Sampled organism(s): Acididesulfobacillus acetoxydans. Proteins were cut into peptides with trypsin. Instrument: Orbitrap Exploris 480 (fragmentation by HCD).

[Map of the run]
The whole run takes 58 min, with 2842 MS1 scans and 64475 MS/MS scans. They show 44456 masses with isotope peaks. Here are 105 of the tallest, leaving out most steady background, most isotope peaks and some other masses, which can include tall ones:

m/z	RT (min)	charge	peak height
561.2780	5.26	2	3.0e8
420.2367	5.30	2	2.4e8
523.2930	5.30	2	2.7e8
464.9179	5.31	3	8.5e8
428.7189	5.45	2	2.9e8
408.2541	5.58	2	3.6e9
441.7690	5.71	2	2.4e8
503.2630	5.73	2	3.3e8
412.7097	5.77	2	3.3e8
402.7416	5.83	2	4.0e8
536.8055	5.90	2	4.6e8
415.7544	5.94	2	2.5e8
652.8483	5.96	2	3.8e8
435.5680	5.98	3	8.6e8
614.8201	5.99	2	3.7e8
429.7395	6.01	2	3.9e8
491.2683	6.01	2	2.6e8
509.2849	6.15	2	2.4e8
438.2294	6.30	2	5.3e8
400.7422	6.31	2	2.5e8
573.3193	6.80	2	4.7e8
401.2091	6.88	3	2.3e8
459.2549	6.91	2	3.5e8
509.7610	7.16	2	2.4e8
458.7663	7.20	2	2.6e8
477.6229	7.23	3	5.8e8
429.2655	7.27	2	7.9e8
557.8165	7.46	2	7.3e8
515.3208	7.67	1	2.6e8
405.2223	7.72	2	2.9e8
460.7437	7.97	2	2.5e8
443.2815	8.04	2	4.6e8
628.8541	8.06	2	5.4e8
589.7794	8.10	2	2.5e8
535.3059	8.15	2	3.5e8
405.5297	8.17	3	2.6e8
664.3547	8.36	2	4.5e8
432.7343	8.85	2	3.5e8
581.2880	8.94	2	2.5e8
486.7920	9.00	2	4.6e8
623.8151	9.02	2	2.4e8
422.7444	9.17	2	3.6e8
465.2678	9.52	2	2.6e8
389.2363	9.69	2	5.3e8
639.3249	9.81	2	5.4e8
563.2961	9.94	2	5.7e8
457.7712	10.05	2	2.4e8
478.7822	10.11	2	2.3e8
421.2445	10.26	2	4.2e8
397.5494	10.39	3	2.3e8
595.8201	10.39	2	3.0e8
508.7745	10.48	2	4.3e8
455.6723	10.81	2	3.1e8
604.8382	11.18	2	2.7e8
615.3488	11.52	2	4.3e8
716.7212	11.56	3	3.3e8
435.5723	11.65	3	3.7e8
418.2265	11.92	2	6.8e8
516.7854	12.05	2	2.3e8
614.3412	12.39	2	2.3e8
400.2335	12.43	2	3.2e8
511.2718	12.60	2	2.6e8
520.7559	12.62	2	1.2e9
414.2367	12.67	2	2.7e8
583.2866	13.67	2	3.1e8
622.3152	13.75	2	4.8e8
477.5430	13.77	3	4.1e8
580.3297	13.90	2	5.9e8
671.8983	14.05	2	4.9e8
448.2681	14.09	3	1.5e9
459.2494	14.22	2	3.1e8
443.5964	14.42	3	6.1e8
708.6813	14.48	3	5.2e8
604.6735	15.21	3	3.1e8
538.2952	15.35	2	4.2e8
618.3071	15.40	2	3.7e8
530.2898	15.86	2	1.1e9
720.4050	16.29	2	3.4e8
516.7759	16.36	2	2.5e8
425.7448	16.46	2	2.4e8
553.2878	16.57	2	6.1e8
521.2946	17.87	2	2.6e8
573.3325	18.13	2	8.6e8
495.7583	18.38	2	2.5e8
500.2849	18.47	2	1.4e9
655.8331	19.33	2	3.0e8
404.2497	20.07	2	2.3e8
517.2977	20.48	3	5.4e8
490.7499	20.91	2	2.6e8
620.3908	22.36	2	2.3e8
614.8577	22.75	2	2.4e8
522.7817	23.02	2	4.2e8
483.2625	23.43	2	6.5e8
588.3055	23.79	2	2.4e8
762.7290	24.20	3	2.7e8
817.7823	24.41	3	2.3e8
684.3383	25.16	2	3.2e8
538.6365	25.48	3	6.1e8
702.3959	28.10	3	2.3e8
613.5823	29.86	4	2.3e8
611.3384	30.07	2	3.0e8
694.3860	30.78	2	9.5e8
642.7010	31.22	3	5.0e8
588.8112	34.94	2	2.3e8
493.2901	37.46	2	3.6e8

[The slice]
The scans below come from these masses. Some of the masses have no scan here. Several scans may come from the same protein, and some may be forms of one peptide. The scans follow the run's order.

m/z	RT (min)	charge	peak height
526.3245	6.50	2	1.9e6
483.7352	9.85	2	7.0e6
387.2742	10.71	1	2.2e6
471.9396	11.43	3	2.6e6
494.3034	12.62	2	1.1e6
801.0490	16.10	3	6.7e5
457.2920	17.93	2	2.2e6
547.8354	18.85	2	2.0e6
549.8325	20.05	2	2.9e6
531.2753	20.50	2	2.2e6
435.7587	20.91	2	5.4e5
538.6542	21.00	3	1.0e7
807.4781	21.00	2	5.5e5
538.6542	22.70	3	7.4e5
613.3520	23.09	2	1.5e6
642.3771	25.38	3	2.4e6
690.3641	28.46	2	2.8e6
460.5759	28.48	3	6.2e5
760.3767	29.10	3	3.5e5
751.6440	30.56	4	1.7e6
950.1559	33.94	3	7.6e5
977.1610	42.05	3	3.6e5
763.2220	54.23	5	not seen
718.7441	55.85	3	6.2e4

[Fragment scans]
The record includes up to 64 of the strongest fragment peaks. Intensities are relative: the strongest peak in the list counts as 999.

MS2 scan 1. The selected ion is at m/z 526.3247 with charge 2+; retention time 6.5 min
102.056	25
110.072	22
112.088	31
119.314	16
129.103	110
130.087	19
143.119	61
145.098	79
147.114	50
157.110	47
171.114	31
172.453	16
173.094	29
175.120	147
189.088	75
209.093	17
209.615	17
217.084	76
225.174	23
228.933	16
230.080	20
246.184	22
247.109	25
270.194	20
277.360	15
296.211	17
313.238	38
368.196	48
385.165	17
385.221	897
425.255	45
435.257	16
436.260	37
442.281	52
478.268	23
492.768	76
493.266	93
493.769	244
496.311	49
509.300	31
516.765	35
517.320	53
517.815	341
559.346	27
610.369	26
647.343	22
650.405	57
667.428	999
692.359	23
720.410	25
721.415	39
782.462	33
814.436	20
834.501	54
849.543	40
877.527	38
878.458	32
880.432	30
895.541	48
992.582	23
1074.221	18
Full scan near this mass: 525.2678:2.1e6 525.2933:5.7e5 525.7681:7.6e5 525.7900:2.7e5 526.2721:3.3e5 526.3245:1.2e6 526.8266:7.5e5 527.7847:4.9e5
Candidates:
1. RLDPKPGLR	almost certain, 99%
From: DNA-directed RNA polymerase (DEACI_0314, A0A8S0XUS4)
Peak labels: {"imm(R-NH3)": 112.088, "int. GL-CO": 143.119, "y1-H2O+": 157.110, "int. GL": 171.114, "y1+": 175.120, "b2+": 270.194, "b3-NH3+": 368.196, "b3+": 385.221, "y4-NH3+": 425.255, "y4+": 442.281, "precursor-H2O++": 517.320, "precursor-NH3++": 517.815, "b5+": 610.369, "y6-NH3+": 650.405, "y6+": 667.428, "y7+": 782.462, "b8+": 877.527, "y8+": 895.541}

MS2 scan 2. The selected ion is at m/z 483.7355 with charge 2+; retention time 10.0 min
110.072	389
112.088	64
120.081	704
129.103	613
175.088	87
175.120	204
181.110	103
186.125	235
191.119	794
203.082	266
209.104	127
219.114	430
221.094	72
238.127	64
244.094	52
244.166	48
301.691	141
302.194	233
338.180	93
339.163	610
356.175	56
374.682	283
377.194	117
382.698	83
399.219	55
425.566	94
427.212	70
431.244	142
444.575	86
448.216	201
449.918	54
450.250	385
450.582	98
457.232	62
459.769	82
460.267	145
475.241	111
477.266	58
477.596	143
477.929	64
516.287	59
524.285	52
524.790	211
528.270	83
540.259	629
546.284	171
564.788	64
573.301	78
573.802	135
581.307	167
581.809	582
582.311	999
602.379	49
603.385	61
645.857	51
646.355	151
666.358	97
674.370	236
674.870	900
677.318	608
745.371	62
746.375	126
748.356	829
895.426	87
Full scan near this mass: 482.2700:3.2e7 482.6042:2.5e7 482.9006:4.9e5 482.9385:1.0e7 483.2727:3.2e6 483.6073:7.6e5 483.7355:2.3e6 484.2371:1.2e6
Candidates: unidentified

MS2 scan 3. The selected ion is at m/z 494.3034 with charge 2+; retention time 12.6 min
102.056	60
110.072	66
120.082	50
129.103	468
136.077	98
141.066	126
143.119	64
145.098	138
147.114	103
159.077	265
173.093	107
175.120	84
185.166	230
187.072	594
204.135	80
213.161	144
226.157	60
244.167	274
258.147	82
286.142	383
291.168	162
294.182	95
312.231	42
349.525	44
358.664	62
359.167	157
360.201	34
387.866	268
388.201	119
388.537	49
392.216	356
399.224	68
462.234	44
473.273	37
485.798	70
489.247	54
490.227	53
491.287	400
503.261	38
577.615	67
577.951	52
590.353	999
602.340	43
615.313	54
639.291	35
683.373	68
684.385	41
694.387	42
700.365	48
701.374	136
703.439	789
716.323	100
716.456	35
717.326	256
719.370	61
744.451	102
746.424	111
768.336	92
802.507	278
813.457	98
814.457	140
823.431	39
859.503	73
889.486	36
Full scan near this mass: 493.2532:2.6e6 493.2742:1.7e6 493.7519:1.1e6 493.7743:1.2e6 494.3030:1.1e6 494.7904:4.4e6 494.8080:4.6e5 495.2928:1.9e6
Candidates:
1. KLFQAGVPK	highly likely, 90%
From: Small ribosomal subunit protein uS3 (rpsC, A0A8S0XVA3)
Peak labels: {"imm(F)": 120.082, "y1-H2O+": 129.103, "y1+": 147.114, "y2-H2O+": 226.157, "y2+": 244.167, "b7+": 744.451, "y7+": 746.424, "y8+": 859.503}
Probably mixed in: GEVIVVTSGK/2 at m/z 494.79, with b2+ 187.072, y2+ 204.135, b3+ 286.142, y3+ 291.168, y4+ 392.216, b4+ 399.224, y5+ 491.287, y6+ 590.353, y7+ 703.439, y8+ 802.507

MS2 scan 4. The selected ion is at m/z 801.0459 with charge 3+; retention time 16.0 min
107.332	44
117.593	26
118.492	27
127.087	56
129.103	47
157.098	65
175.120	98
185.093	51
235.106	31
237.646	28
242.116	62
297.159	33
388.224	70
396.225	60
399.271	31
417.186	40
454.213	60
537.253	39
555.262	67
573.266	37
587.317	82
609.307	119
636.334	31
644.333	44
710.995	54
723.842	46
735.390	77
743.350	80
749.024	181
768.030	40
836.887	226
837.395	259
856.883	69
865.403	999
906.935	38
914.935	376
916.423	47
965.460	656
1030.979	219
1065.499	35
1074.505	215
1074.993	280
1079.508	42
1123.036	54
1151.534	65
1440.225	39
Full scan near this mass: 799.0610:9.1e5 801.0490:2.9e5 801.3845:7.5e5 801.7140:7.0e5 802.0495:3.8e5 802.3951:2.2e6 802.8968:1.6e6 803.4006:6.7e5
Candidates:
1. VGPSMTVGPENDRLSGSGGQGQDR	highly likely, 90%
From: C-terminal-processing peptidase S41A (DEACI_0225, A0A8S0W684)
Peak labels: {"a2+": 129.103, "b2+": 157.098, "y1+": 175.120, "int. PS": 185.093, "int. GPS": 242.116, "b5-H2O+": 454.213, "b6-H2O+": 555.262, "y12++": 609.307, "y14++": 723.842, "y23+++": 768.030, "y16++": 836.887, "y16++ 13C": 837.395, "y17-NH3++": 856.883, "y17++": 865.403, "y18++": 914.935, "y19++": 965.460, "y20++": 1030.979, "y21-H2O++": 1065.499, "y21++": 1074.505, "y23++": 1151.534}

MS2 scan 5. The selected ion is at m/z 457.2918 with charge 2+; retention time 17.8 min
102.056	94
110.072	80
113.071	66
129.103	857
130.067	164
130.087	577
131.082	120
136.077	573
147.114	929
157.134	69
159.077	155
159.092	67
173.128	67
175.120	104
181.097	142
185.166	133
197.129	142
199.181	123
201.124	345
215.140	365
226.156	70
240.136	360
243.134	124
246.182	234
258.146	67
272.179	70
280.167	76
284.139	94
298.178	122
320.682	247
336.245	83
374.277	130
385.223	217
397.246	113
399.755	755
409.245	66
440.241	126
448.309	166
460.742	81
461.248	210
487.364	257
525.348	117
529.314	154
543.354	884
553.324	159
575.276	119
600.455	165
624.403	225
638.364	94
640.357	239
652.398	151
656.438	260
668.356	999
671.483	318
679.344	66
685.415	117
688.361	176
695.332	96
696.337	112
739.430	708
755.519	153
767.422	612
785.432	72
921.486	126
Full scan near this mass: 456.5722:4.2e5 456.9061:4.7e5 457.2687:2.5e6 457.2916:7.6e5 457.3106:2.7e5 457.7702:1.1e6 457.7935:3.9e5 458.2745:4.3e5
Candidates:
1. GTVIPTVVK	almost certain, 99%
From: C-terminal-processing peptidase S41A (DEACI_0225, A0A8S0W684)
Peak labels: {"y1-H2O+": 129.103, "y1-NH3+": 130.087, "a2+": 131.082, "y1+": 147.114, "b2+": 159.077, "y4-NH3++": 215.140, "b3-H2O+": 240.136, "y2+": 246.182, "b3+": 258.146, "y5++": 272.179, "int. PTV-H2O": 280.167, "int. PTV": 298.178, "int. PTVV": 397.246, "y5-H2O+": 525.348, "y5+": 543.354, "y6+": 656.438}

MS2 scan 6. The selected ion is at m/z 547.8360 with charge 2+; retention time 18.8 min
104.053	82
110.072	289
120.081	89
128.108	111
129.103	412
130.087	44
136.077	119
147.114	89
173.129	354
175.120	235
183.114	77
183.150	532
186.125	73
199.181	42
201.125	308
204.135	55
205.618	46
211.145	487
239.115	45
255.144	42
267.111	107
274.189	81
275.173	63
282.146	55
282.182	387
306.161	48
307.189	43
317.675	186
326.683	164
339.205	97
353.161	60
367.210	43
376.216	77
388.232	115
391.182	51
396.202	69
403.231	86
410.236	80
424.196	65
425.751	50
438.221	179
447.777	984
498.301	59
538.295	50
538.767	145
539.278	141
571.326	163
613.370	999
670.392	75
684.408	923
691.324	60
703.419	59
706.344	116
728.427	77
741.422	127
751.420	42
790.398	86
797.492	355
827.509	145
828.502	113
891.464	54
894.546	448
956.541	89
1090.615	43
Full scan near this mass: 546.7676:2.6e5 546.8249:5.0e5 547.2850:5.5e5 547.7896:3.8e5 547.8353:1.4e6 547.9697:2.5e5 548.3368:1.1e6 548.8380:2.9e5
Candidates:
1. VTPLAPLQAGK	almost certain, 99%
From: C-terminal-processing peptidase S41A (DEACI_0225, A0A8S0W684)
Peak labels: {"y1-H2O+": 129.103, "y1-NH3+": 130.087, "y1+": 147.114, "a2+": 173.129, "b2-H2O+": 183.114, "int. PL-CO": 183.150, "y2-H2O+": 186.125, "b2+": 201.125, "y2+": 204.135, "int. PL": 211.145, "y3+": 275.173, "int. PLA": 282.182, "y6++": 307.189, "int. PLQ": 339.205, "y4+": 403.231, "y9++": 447.777, "y10++": 498.301, "y6+": 613.370, "y7+": 684.408, "y8+": 797.492, "y9+": 894.546}

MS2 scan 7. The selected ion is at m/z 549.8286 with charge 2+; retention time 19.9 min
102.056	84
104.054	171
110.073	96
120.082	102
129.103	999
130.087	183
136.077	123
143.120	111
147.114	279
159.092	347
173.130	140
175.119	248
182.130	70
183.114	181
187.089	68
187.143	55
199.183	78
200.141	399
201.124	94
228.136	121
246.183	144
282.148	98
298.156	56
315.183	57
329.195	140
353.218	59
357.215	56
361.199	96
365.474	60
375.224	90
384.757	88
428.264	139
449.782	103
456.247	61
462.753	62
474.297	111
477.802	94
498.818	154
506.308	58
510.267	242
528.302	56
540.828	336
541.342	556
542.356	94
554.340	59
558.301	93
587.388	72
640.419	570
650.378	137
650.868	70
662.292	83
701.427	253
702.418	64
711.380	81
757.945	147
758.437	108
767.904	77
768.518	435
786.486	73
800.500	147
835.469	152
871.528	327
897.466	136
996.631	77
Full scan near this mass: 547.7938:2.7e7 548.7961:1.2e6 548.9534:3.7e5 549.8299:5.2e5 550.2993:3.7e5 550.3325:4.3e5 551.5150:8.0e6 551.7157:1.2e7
Candidates:
1. QVAVNIVEVK	highly likely, 90%
From: Small ribosomal subunit protein uS3 (rpsC, A0A8S0XVA3)
Peak labels: {"imm(E)": 102.056, "y1-H2O+": 129.103, "y1-NH3+": 130.087, "y1+": 147.114, "a2+": 200.141, "b2+": 228.136, "y2+": 246.183, "b3-NH3+": 282.148, "y3-H2O+": 357.215, "y3+": 375.224, "int. NIVE": 456.247, "y4+": 474.297, "precursor-H2O++": 540.828, "y5+": 587.388, "y6+": 701.427, "y7+": 800.500, "b8-H2O+": 835.469, "y8+": 871.528}

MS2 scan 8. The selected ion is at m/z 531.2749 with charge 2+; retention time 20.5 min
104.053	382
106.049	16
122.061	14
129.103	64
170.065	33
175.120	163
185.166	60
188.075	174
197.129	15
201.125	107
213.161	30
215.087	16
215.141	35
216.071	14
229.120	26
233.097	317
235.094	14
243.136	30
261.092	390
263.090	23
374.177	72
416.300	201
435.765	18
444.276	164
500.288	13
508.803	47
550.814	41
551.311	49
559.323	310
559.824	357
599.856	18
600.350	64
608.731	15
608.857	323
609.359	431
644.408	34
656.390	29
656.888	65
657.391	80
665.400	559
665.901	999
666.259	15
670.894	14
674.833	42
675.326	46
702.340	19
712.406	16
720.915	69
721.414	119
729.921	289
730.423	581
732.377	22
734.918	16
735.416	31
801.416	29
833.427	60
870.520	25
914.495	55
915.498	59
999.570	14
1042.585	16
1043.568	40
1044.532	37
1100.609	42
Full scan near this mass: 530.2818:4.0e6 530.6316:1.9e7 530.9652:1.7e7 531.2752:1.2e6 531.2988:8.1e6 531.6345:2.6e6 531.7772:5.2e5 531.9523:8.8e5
Candidates:
1. DLTDEEVLK	highly likely, 90%
From: Large ribosomal subunit protein uL29 (rpmC, A0A8S0W6U4)
Peak labels: {"y1-H2O+": 129.103, "a2+": 201.125, "b2+": 229.120, "y6+": 732.377, "y7+": 833.427}

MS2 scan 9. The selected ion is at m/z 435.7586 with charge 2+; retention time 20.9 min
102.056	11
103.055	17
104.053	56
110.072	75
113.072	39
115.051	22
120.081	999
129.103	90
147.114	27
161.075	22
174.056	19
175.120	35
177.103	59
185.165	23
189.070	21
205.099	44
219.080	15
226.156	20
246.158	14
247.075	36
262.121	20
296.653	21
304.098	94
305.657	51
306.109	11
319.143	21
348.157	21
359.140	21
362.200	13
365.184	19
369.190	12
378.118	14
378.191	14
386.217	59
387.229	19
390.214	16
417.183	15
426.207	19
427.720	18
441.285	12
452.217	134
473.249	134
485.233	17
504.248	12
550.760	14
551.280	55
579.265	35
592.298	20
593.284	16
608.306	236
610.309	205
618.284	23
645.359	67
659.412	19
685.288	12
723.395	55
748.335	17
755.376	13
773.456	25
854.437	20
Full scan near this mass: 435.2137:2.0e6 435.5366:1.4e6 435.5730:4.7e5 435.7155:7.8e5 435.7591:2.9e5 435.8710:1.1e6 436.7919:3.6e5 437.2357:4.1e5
Candidates: unidentified

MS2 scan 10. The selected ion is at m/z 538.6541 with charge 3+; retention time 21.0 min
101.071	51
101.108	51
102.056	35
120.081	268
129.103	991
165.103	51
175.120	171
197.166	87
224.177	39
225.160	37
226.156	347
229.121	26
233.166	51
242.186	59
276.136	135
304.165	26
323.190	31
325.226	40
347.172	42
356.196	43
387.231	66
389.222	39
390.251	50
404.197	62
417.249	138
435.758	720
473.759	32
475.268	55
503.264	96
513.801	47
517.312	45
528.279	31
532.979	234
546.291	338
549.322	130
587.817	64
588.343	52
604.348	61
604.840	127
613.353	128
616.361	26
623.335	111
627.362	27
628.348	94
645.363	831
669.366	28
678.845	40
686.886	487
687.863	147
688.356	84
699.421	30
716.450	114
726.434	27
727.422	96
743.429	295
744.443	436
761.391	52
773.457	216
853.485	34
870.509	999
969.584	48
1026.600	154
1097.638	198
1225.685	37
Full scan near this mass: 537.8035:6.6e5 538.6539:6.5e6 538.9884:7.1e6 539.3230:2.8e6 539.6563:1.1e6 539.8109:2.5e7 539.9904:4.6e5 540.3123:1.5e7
Compared with scan 3, the neutral mass is about 626.35 Da heavier. Recurring here: scan 3's b7+. Shifted by that mass: scan 3's y1+ to 773.457 (y6+ here), y2+ to 870.509 (y7+ here).
Candidates:
1. KLFQAGVPKVEIER	almost certain, 99%
From: Small ribosomal subunit protein uS3 (rpsC, A0A8S0XVA3)
Peak labels: {"imm(Q)": 101.071, "a1+": 101.108, "imm(E)": 102.056, "imm(F)": 120.081, "y1+": 175.120, "b2-H2O+": 224.177, "b2-NH3+": 225.160, "int. PK": 226.156, "int. VE": 229.121, "b2+": 242.186, "int. FQ": 276.136, "y2+": 304.165, "b6++": 323.190, "int. VPK": 325.226, "int. FQA": 347.172, "int. QAGV": 356.196, "y6++": 387.231, "int. LFQ": 389.222, "int. FQAG": 404.197, "y3+": 417.249, "y7++": 435.758, "y9++": 513.801, "b4+": 517.312, "y4-H2O+": 528.279, "precursor-NH3+++": 532.979, "y4+": 546.291, "y10++": 549.322, "y11-H2O++": 604.348, "y11-NH3++": 604.840, "y11++": 613.353, "b6-H2O+": 627.362, "b6-NH3+": 628.348, "y12++": 686.886, "a7+": 716.450, "b7-H2O+": 726.434, "b7-NH3+": 727.422, "y13++": 743.429, "b7+": 744.443, "y6+": 773.457, "y7-NH3+": 853.485, "y7+": 870.509, "b9+": 969.584, "y9+": 1026.600, "y10+": 1097.638, "y11+": 1225.685}

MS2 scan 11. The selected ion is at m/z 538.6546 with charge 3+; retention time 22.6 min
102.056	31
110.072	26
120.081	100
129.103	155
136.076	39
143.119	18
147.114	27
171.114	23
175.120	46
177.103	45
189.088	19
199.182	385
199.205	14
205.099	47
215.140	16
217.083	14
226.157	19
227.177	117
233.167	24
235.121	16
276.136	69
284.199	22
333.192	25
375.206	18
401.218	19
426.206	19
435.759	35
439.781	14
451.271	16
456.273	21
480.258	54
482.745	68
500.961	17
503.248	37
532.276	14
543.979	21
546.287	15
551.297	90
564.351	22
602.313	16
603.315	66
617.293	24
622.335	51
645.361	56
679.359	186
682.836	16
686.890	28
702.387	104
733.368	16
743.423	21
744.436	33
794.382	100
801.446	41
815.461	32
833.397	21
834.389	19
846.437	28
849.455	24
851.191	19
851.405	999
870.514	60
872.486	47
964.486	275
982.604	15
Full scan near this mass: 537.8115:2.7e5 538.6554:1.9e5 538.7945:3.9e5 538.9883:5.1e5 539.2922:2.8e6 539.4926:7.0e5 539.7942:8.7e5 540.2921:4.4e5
Same precursor as scan 10, but 2 min later. The peaks in common include scan 10's b7+, y1+, y4+, y7+, y7++, y12++ and y13++.
Candidates:
1. KLFQAGVPKVEIER	highly likely, 90%
From: Small ribosomal subunit protein uS3 (rpsC, A0A8S0XVA3)
Peak labels: {"imm(E)": 102.056, "imm(F)": 120.081, "y1+": 175.120, "y7++": 435.759, "y4+": 546.287, "b6+": 645.361, "y12++": 686.890, "y13++": 743.423, "b7+": 744.436, "y7+": 870.514}
Probably mixed in: RQMSVSTFEEITKSEPER/4 at m/z 539.27, with y3+ 401.218, b5+ 602.313, y5+ 617.293, y7+ 846.437

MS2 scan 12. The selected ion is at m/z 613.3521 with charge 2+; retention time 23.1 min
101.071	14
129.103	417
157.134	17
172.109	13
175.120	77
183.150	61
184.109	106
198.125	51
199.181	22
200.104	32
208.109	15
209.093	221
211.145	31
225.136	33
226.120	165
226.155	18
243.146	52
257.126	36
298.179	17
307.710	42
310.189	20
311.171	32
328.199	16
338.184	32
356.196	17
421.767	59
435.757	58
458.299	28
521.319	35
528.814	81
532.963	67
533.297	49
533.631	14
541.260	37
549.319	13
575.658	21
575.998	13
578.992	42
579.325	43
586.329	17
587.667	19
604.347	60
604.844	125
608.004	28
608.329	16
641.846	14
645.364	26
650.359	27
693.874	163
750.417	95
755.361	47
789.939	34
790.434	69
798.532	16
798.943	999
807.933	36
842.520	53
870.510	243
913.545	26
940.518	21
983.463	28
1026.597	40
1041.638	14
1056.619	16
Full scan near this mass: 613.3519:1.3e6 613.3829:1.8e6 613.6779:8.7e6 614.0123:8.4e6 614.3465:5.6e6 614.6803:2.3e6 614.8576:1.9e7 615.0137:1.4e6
Compared with scan 10, this peptide measures about 388.25 Da lighter. Recurring here: that scan's y1+, y7+, y7++, y9+ and y10++. Moved by the same mass: that scan's b7+ to 356.196 (b4+ here).
Candidates:
1. QAGVPKVEIER	almost certain, 99%
From: Small ribosomal subunit protein uS3 (rpsC, A0A8S0XVA3)
Peak labels: {"a1+": 101.071, "a2+": 172.109, "y1+": 175.120, "b2+": 200.104, "b3+": 257.126, "a4+": 328.199, "b4-H2O+": 338.184, "b4+": 356.196, "y7++": 435.757, "y10++": 549.319, "precursor-H2O++": 604.347, "precursor-NH3++": 604.844, "y5+": 645.364, "y7+": 870.510, "y9+": 1026.597}

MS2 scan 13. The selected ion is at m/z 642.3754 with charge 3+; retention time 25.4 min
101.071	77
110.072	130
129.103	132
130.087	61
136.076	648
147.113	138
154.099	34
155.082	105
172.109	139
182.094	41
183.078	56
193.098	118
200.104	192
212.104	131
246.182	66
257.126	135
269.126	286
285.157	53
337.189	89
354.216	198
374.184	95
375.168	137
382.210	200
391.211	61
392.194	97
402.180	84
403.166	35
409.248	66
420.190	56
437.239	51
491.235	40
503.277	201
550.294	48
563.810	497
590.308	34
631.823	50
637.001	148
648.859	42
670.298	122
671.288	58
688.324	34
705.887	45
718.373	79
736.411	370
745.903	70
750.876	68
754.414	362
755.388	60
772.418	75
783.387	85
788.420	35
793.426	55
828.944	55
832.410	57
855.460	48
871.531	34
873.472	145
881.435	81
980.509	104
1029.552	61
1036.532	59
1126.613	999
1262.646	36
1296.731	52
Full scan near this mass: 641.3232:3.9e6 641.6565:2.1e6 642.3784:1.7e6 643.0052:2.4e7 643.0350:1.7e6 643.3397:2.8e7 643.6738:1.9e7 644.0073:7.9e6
Against scan 7, the neutral mass is about 826.46 Da heavier. The peaks in common include scan 7's y1+, y2+ and y8+.
Candidates:
1. QLEGLTGKQVAVNIVEVK	about even, 60%
2. other	about even, 40%
From: Small ribosomal subunit protein uS3 (rpsC, A0A8S0XVA3), if the peptide is right
Peak labels: {"a1+": 101.071, "y1-H2O+": 129.103, "y1-NH3+": 130.087, "y1+": 147.113, "y2+": 246.182, "y8+": 871.531}
Probably mixed in: QAGYPNGLPGVHPMVYVK/3 at m/z 643.01, with b2+ 200.104, b3+ 257.126, b4+ 420.190, y6+ 736.411, y9+ 1029.552, y10+ 1126.613

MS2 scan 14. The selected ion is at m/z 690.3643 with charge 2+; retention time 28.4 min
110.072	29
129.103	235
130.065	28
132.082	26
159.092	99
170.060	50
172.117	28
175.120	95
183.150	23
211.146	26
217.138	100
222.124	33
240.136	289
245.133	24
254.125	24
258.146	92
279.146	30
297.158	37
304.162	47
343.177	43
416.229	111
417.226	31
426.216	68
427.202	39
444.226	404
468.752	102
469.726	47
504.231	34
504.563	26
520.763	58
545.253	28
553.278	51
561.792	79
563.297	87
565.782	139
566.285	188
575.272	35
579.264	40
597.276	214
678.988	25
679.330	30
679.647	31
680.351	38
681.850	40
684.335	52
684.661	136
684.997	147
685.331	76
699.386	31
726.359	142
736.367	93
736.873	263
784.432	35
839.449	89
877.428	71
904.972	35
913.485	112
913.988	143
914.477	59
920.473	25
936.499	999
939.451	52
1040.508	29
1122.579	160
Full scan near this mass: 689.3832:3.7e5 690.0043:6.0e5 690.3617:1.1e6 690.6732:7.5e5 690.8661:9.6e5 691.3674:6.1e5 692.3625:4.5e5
Candidates:
1. EKWPLYFPGSR	almost certain, 99%
From: C-terminal-processing peptidase S41A (DEACI_0225, A0A8S0W684)
Peak labels: {"imm(W)": 159.092, "y1+": 175.120, "int. PL-CO": 183.150, "int. PL": 211.146, "b2-H2O+": 240.136, "b2+": 258.146, "y4+": 416.229, "b3-H2O+": 426.216, "b3-NH3+": 427.202, "b3+": 444.226, "y8++": 468.752, "y9-NH3++": 553.278, "y9++": 561.792, "y5+": 563.297, "precursor-NH3++": 681.850, "y6+": 726.359, "y7+": 839.449, "y8+": 936.499, "y9+": 1122.579}

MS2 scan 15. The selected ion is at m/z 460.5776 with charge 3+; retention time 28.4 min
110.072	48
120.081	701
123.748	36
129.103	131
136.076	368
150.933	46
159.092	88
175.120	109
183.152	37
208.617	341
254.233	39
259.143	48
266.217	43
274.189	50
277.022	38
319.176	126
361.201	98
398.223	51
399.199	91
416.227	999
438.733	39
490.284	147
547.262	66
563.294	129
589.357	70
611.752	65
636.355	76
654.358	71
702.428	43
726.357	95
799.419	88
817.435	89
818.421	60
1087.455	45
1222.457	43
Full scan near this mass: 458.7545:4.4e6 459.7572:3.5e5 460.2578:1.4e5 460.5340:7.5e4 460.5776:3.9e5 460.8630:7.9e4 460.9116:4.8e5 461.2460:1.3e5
Same neutral mass as scan 14, in a different charge state and at about the same time. Shared peaks include that scan's y1+, y4+, y5+ and y6+.
Candidates:
1. EKWPLYFPGSR	almost certain, 99%
From: C-terminal-processing peptidase S41A (DEACI_0225, A0A8S0W684)
Peak labels: {"imm(F)": 120.081, "imm(Y)": 136.076, "imm(W)": 159.092, "y1+": 175.120, "y4++": 208.617, "y3+": 319.176, "y4-H2O+": 398.223, "y4-NH3+": 399.199, "y4+": 416.227, "y5+": 563.294, "b5-H2O+": 636.355, "b5+": 654.358, "y6+": 726.357, "b6-H2O+": 799.419, "b6+": 817.435}

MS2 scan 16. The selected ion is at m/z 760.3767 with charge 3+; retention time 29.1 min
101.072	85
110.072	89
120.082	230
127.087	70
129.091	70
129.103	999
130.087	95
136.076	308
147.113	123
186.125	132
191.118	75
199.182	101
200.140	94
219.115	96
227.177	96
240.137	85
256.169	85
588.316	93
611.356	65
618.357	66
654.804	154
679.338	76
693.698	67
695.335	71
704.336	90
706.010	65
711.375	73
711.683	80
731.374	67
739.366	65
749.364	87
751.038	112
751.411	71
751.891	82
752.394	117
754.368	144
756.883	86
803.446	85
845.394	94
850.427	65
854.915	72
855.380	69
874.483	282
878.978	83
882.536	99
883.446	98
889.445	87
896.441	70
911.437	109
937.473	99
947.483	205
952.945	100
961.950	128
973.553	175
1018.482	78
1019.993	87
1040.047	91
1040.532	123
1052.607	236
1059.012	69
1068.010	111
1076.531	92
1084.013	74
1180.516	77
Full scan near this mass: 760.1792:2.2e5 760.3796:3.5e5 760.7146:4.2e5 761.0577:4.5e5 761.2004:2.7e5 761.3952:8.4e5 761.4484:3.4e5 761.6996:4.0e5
Candidates: unidentified

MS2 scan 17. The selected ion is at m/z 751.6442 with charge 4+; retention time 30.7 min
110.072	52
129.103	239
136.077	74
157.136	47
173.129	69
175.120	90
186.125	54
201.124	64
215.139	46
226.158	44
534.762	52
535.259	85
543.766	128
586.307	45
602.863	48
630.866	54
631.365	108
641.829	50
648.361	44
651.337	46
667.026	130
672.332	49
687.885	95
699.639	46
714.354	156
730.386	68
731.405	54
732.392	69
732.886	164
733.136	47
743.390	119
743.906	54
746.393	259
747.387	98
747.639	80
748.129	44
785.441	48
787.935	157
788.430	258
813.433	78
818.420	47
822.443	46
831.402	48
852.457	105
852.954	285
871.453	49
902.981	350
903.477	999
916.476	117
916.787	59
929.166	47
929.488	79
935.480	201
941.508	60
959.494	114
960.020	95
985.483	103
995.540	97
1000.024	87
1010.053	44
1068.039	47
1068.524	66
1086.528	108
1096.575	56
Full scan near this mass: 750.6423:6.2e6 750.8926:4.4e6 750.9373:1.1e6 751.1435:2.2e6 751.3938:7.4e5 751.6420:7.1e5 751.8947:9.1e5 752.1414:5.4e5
Candidates:
1. NVRDTQVGDTITEAENPALFALPGYRR	highly likely, 90%
From: Elongation factor 4 (lepA, A0A8S0XA00)
Peak labels: {"imm(Y)": 136.077, "y1+": 175.120, "a2+": 186.125, "b10-H2O++": 534.762, "b10-NH3++": 535.259, "b10++": 543.766, "b5+": 586.307, "y11++": 630.866, "b12-H2O++": 641.829, "y5+": 648.361, "y12++": 687.885, "b6+": 714.354, "y13-H2O++": 743.390, "y13-NH3++": 743.906, "precursor-NH3++++": 747.387, "precursor-NH3++++ 13C": 747.639, "y14++": 787.935, "y14++ 13C": 788.430, "b7+": 813.433, "y15++": 852.457, "y16++": 902.981, "y17++": 959.494, "b9+": 985.483, "y18++": 1010.053, "b10-H2O+": 1068.524, "b10+": 1086.528}

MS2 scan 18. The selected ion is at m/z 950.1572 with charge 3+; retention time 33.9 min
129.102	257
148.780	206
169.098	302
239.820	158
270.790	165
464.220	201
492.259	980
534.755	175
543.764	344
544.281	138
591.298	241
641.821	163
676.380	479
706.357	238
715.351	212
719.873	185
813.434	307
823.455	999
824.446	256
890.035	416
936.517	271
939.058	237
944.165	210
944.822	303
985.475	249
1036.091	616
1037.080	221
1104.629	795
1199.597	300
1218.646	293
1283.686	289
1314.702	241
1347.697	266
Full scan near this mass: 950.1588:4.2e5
Candidates:
1. NVRDTQVGDTITEAENPALFALPGYR with an M+1 precursor	highly likely, 90%
From: Elongation factor 4 (lepA, A0A8S0XA00)
Peak labels: {"int. PA": 169.098, "y4+": 492.259, "b10-H2O++": 534.755, "b10++": 543.764, "b11-H2O++": 591.298, "b12-H2O++": 641.821, "y6+": 676.380, "b13-H2O++": 706.357, "b13++": 715.351, "b7+": 813.434, "y7+": 823.455, "y8+": 936.517, "b9+": 985.475, "y10+": 1104.629, "b11+": 1199.597, "y11+": 1218.646, "y12+": 1347.697}

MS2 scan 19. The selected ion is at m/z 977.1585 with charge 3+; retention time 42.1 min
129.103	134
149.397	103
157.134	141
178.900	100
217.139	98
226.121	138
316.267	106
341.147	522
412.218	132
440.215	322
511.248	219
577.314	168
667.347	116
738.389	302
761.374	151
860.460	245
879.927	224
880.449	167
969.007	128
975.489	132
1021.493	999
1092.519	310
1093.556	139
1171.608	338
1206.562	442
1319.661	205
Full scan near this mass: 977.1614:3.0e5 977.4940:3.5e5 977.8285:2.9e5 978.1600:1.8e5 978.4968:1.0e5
Candidates:
1. ALLDQGYVDPVPQDVLNAPTMDTMLGR	highly likely, 90%
From: C-terminal-processing peptidase S41A (DEACI_0225, A0A8S0W684)
Peak labels: {"a2+": 157.134, "int. PQ": 226.121, "int. PQD": 341.147, "int. VPQD": 440.215, "y9++": 511.248, "y5+": 577.314, "int. PQDVLN": 667.347, "b7+": 761.374, "b8+": 860.460, "y16++": 879.927, "y18-H2O++": 969.007, "b9+": 975.489, "y9+": 1021.493, "y10+": 1092.519, "b11+": 1171.608, "y11+": 1206.562, "y12+": 1319.661}

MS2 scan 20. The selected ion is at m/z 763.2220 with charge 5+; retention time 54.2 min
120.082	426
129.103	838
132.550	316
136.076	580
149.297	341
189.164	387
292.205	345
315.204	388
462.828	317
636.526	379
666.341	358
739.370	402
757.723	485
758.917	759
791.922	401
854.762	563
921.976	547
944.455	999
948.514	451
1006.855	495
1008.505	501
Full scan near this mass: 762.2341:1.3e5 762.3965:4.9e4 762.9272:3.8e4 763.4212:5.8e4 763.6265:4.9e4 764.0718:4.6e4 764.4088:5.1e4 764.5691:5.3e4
Candidates: no peptide assigned

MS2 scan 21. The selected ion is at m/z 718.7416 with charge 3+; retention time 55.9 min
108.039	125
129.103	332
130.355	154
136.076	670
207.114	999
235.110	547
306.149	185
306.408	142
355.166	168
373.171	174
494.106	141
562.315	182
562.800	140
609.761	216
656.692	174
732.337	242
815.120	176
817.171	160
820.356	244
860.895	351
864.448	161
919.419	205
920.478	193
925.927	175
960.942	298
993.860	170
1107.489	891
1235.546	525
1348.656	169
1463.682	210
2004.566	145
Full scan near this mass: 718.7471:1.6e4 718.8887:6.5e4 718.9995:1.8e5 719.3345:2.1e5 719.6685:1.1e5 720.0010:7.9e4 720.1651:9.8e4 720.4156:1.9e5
Candidates: no peptide assigned

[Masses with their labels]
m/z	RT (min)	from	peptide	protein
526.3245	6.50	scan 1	RLDPKPGLR	DNA-directed RNA polymerase (A0A8S0XUS4)
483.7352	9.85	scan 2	unknown	-
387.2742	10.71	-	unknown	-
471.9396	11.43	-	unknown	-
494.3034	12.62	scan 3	KLFQAGVPK	rpsC
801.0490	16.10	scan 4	VGPSMTVGPENDRLSGSGGQGQDR	C-terminal-processing peptidase S41A (A0A8S0W684)
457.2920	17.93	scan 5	GTVIPTVVK	C-terminal-processing peptidase S41A (A0A8S0W684)
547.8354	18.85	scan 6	VTPLAPLQAGK	C-terminal-processing peptidase S41A (A0A8S0W684)
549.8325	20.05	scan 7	QVAVNIVEVK	rpsC
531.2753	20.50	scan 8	DLTDEEVLK	rpmC
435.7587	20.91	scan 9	unknown	-
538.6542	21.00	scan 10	KLFQAGVPKVEIER	rpsC
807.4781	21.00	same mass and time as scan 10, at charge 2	KLFQAGVPKVEIER	rpsC
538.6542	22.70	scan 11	KLFQAGVPKVEIER	rpsC
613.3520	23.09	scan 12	QAGVPKVEIER	rpsC
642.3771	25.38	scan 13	QLEGLTGKQVAVNIVEVK (uncertain)	rpsC, if the peptide is right
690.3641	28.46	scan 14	EKWPLYFPGSR	C-terminal-processing peptidase S41A (A0A8S0W684)
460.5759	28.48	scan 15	EKWPLYFPGSR	C-terminal-processing peptidase S41A (A0A8S0W684)
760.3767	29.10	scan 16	unknown	-
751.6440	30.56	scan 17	NVRDTQVGDTITEAENPALFALPGYRR	lepA
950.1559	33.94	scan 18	NVRDTQVGDTITEAENPALFALPGYR with an M+1 precursor	lepA
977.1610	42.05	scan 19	ALLDQGYVDPVPQDVLNAPTMDTMLGR	C-terminal-processing peptidase S41A (A0A8S0W684)
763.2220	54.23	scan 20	unknown	-
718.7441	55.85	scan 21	unknown	-

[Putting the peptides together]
- Scans 3, 7, 10, 11 and 12: 4 peptides of Small ribosomal subunit protein uS3 (rpsC, A0A8S0XVA3). These scans cover residues 45-58 and 97-106 of its 219 residues. Scan 13 may belong here too.
- Scans 4, 5, 6, 14, 15 and 19: 5 peptides of C-terminal-processing peptidase S41A (DEACI_0225, A0A8S0W684). These scans cover residues 56-82, 398-421, 526-536, 575-583 and 592-602 of its 638 residues.
- Scans 17 and 18: 2 peptides of Elongation factor 4 (lepA, A0A8S0XA00). These scans cover residues 268-294 of its 601 residues.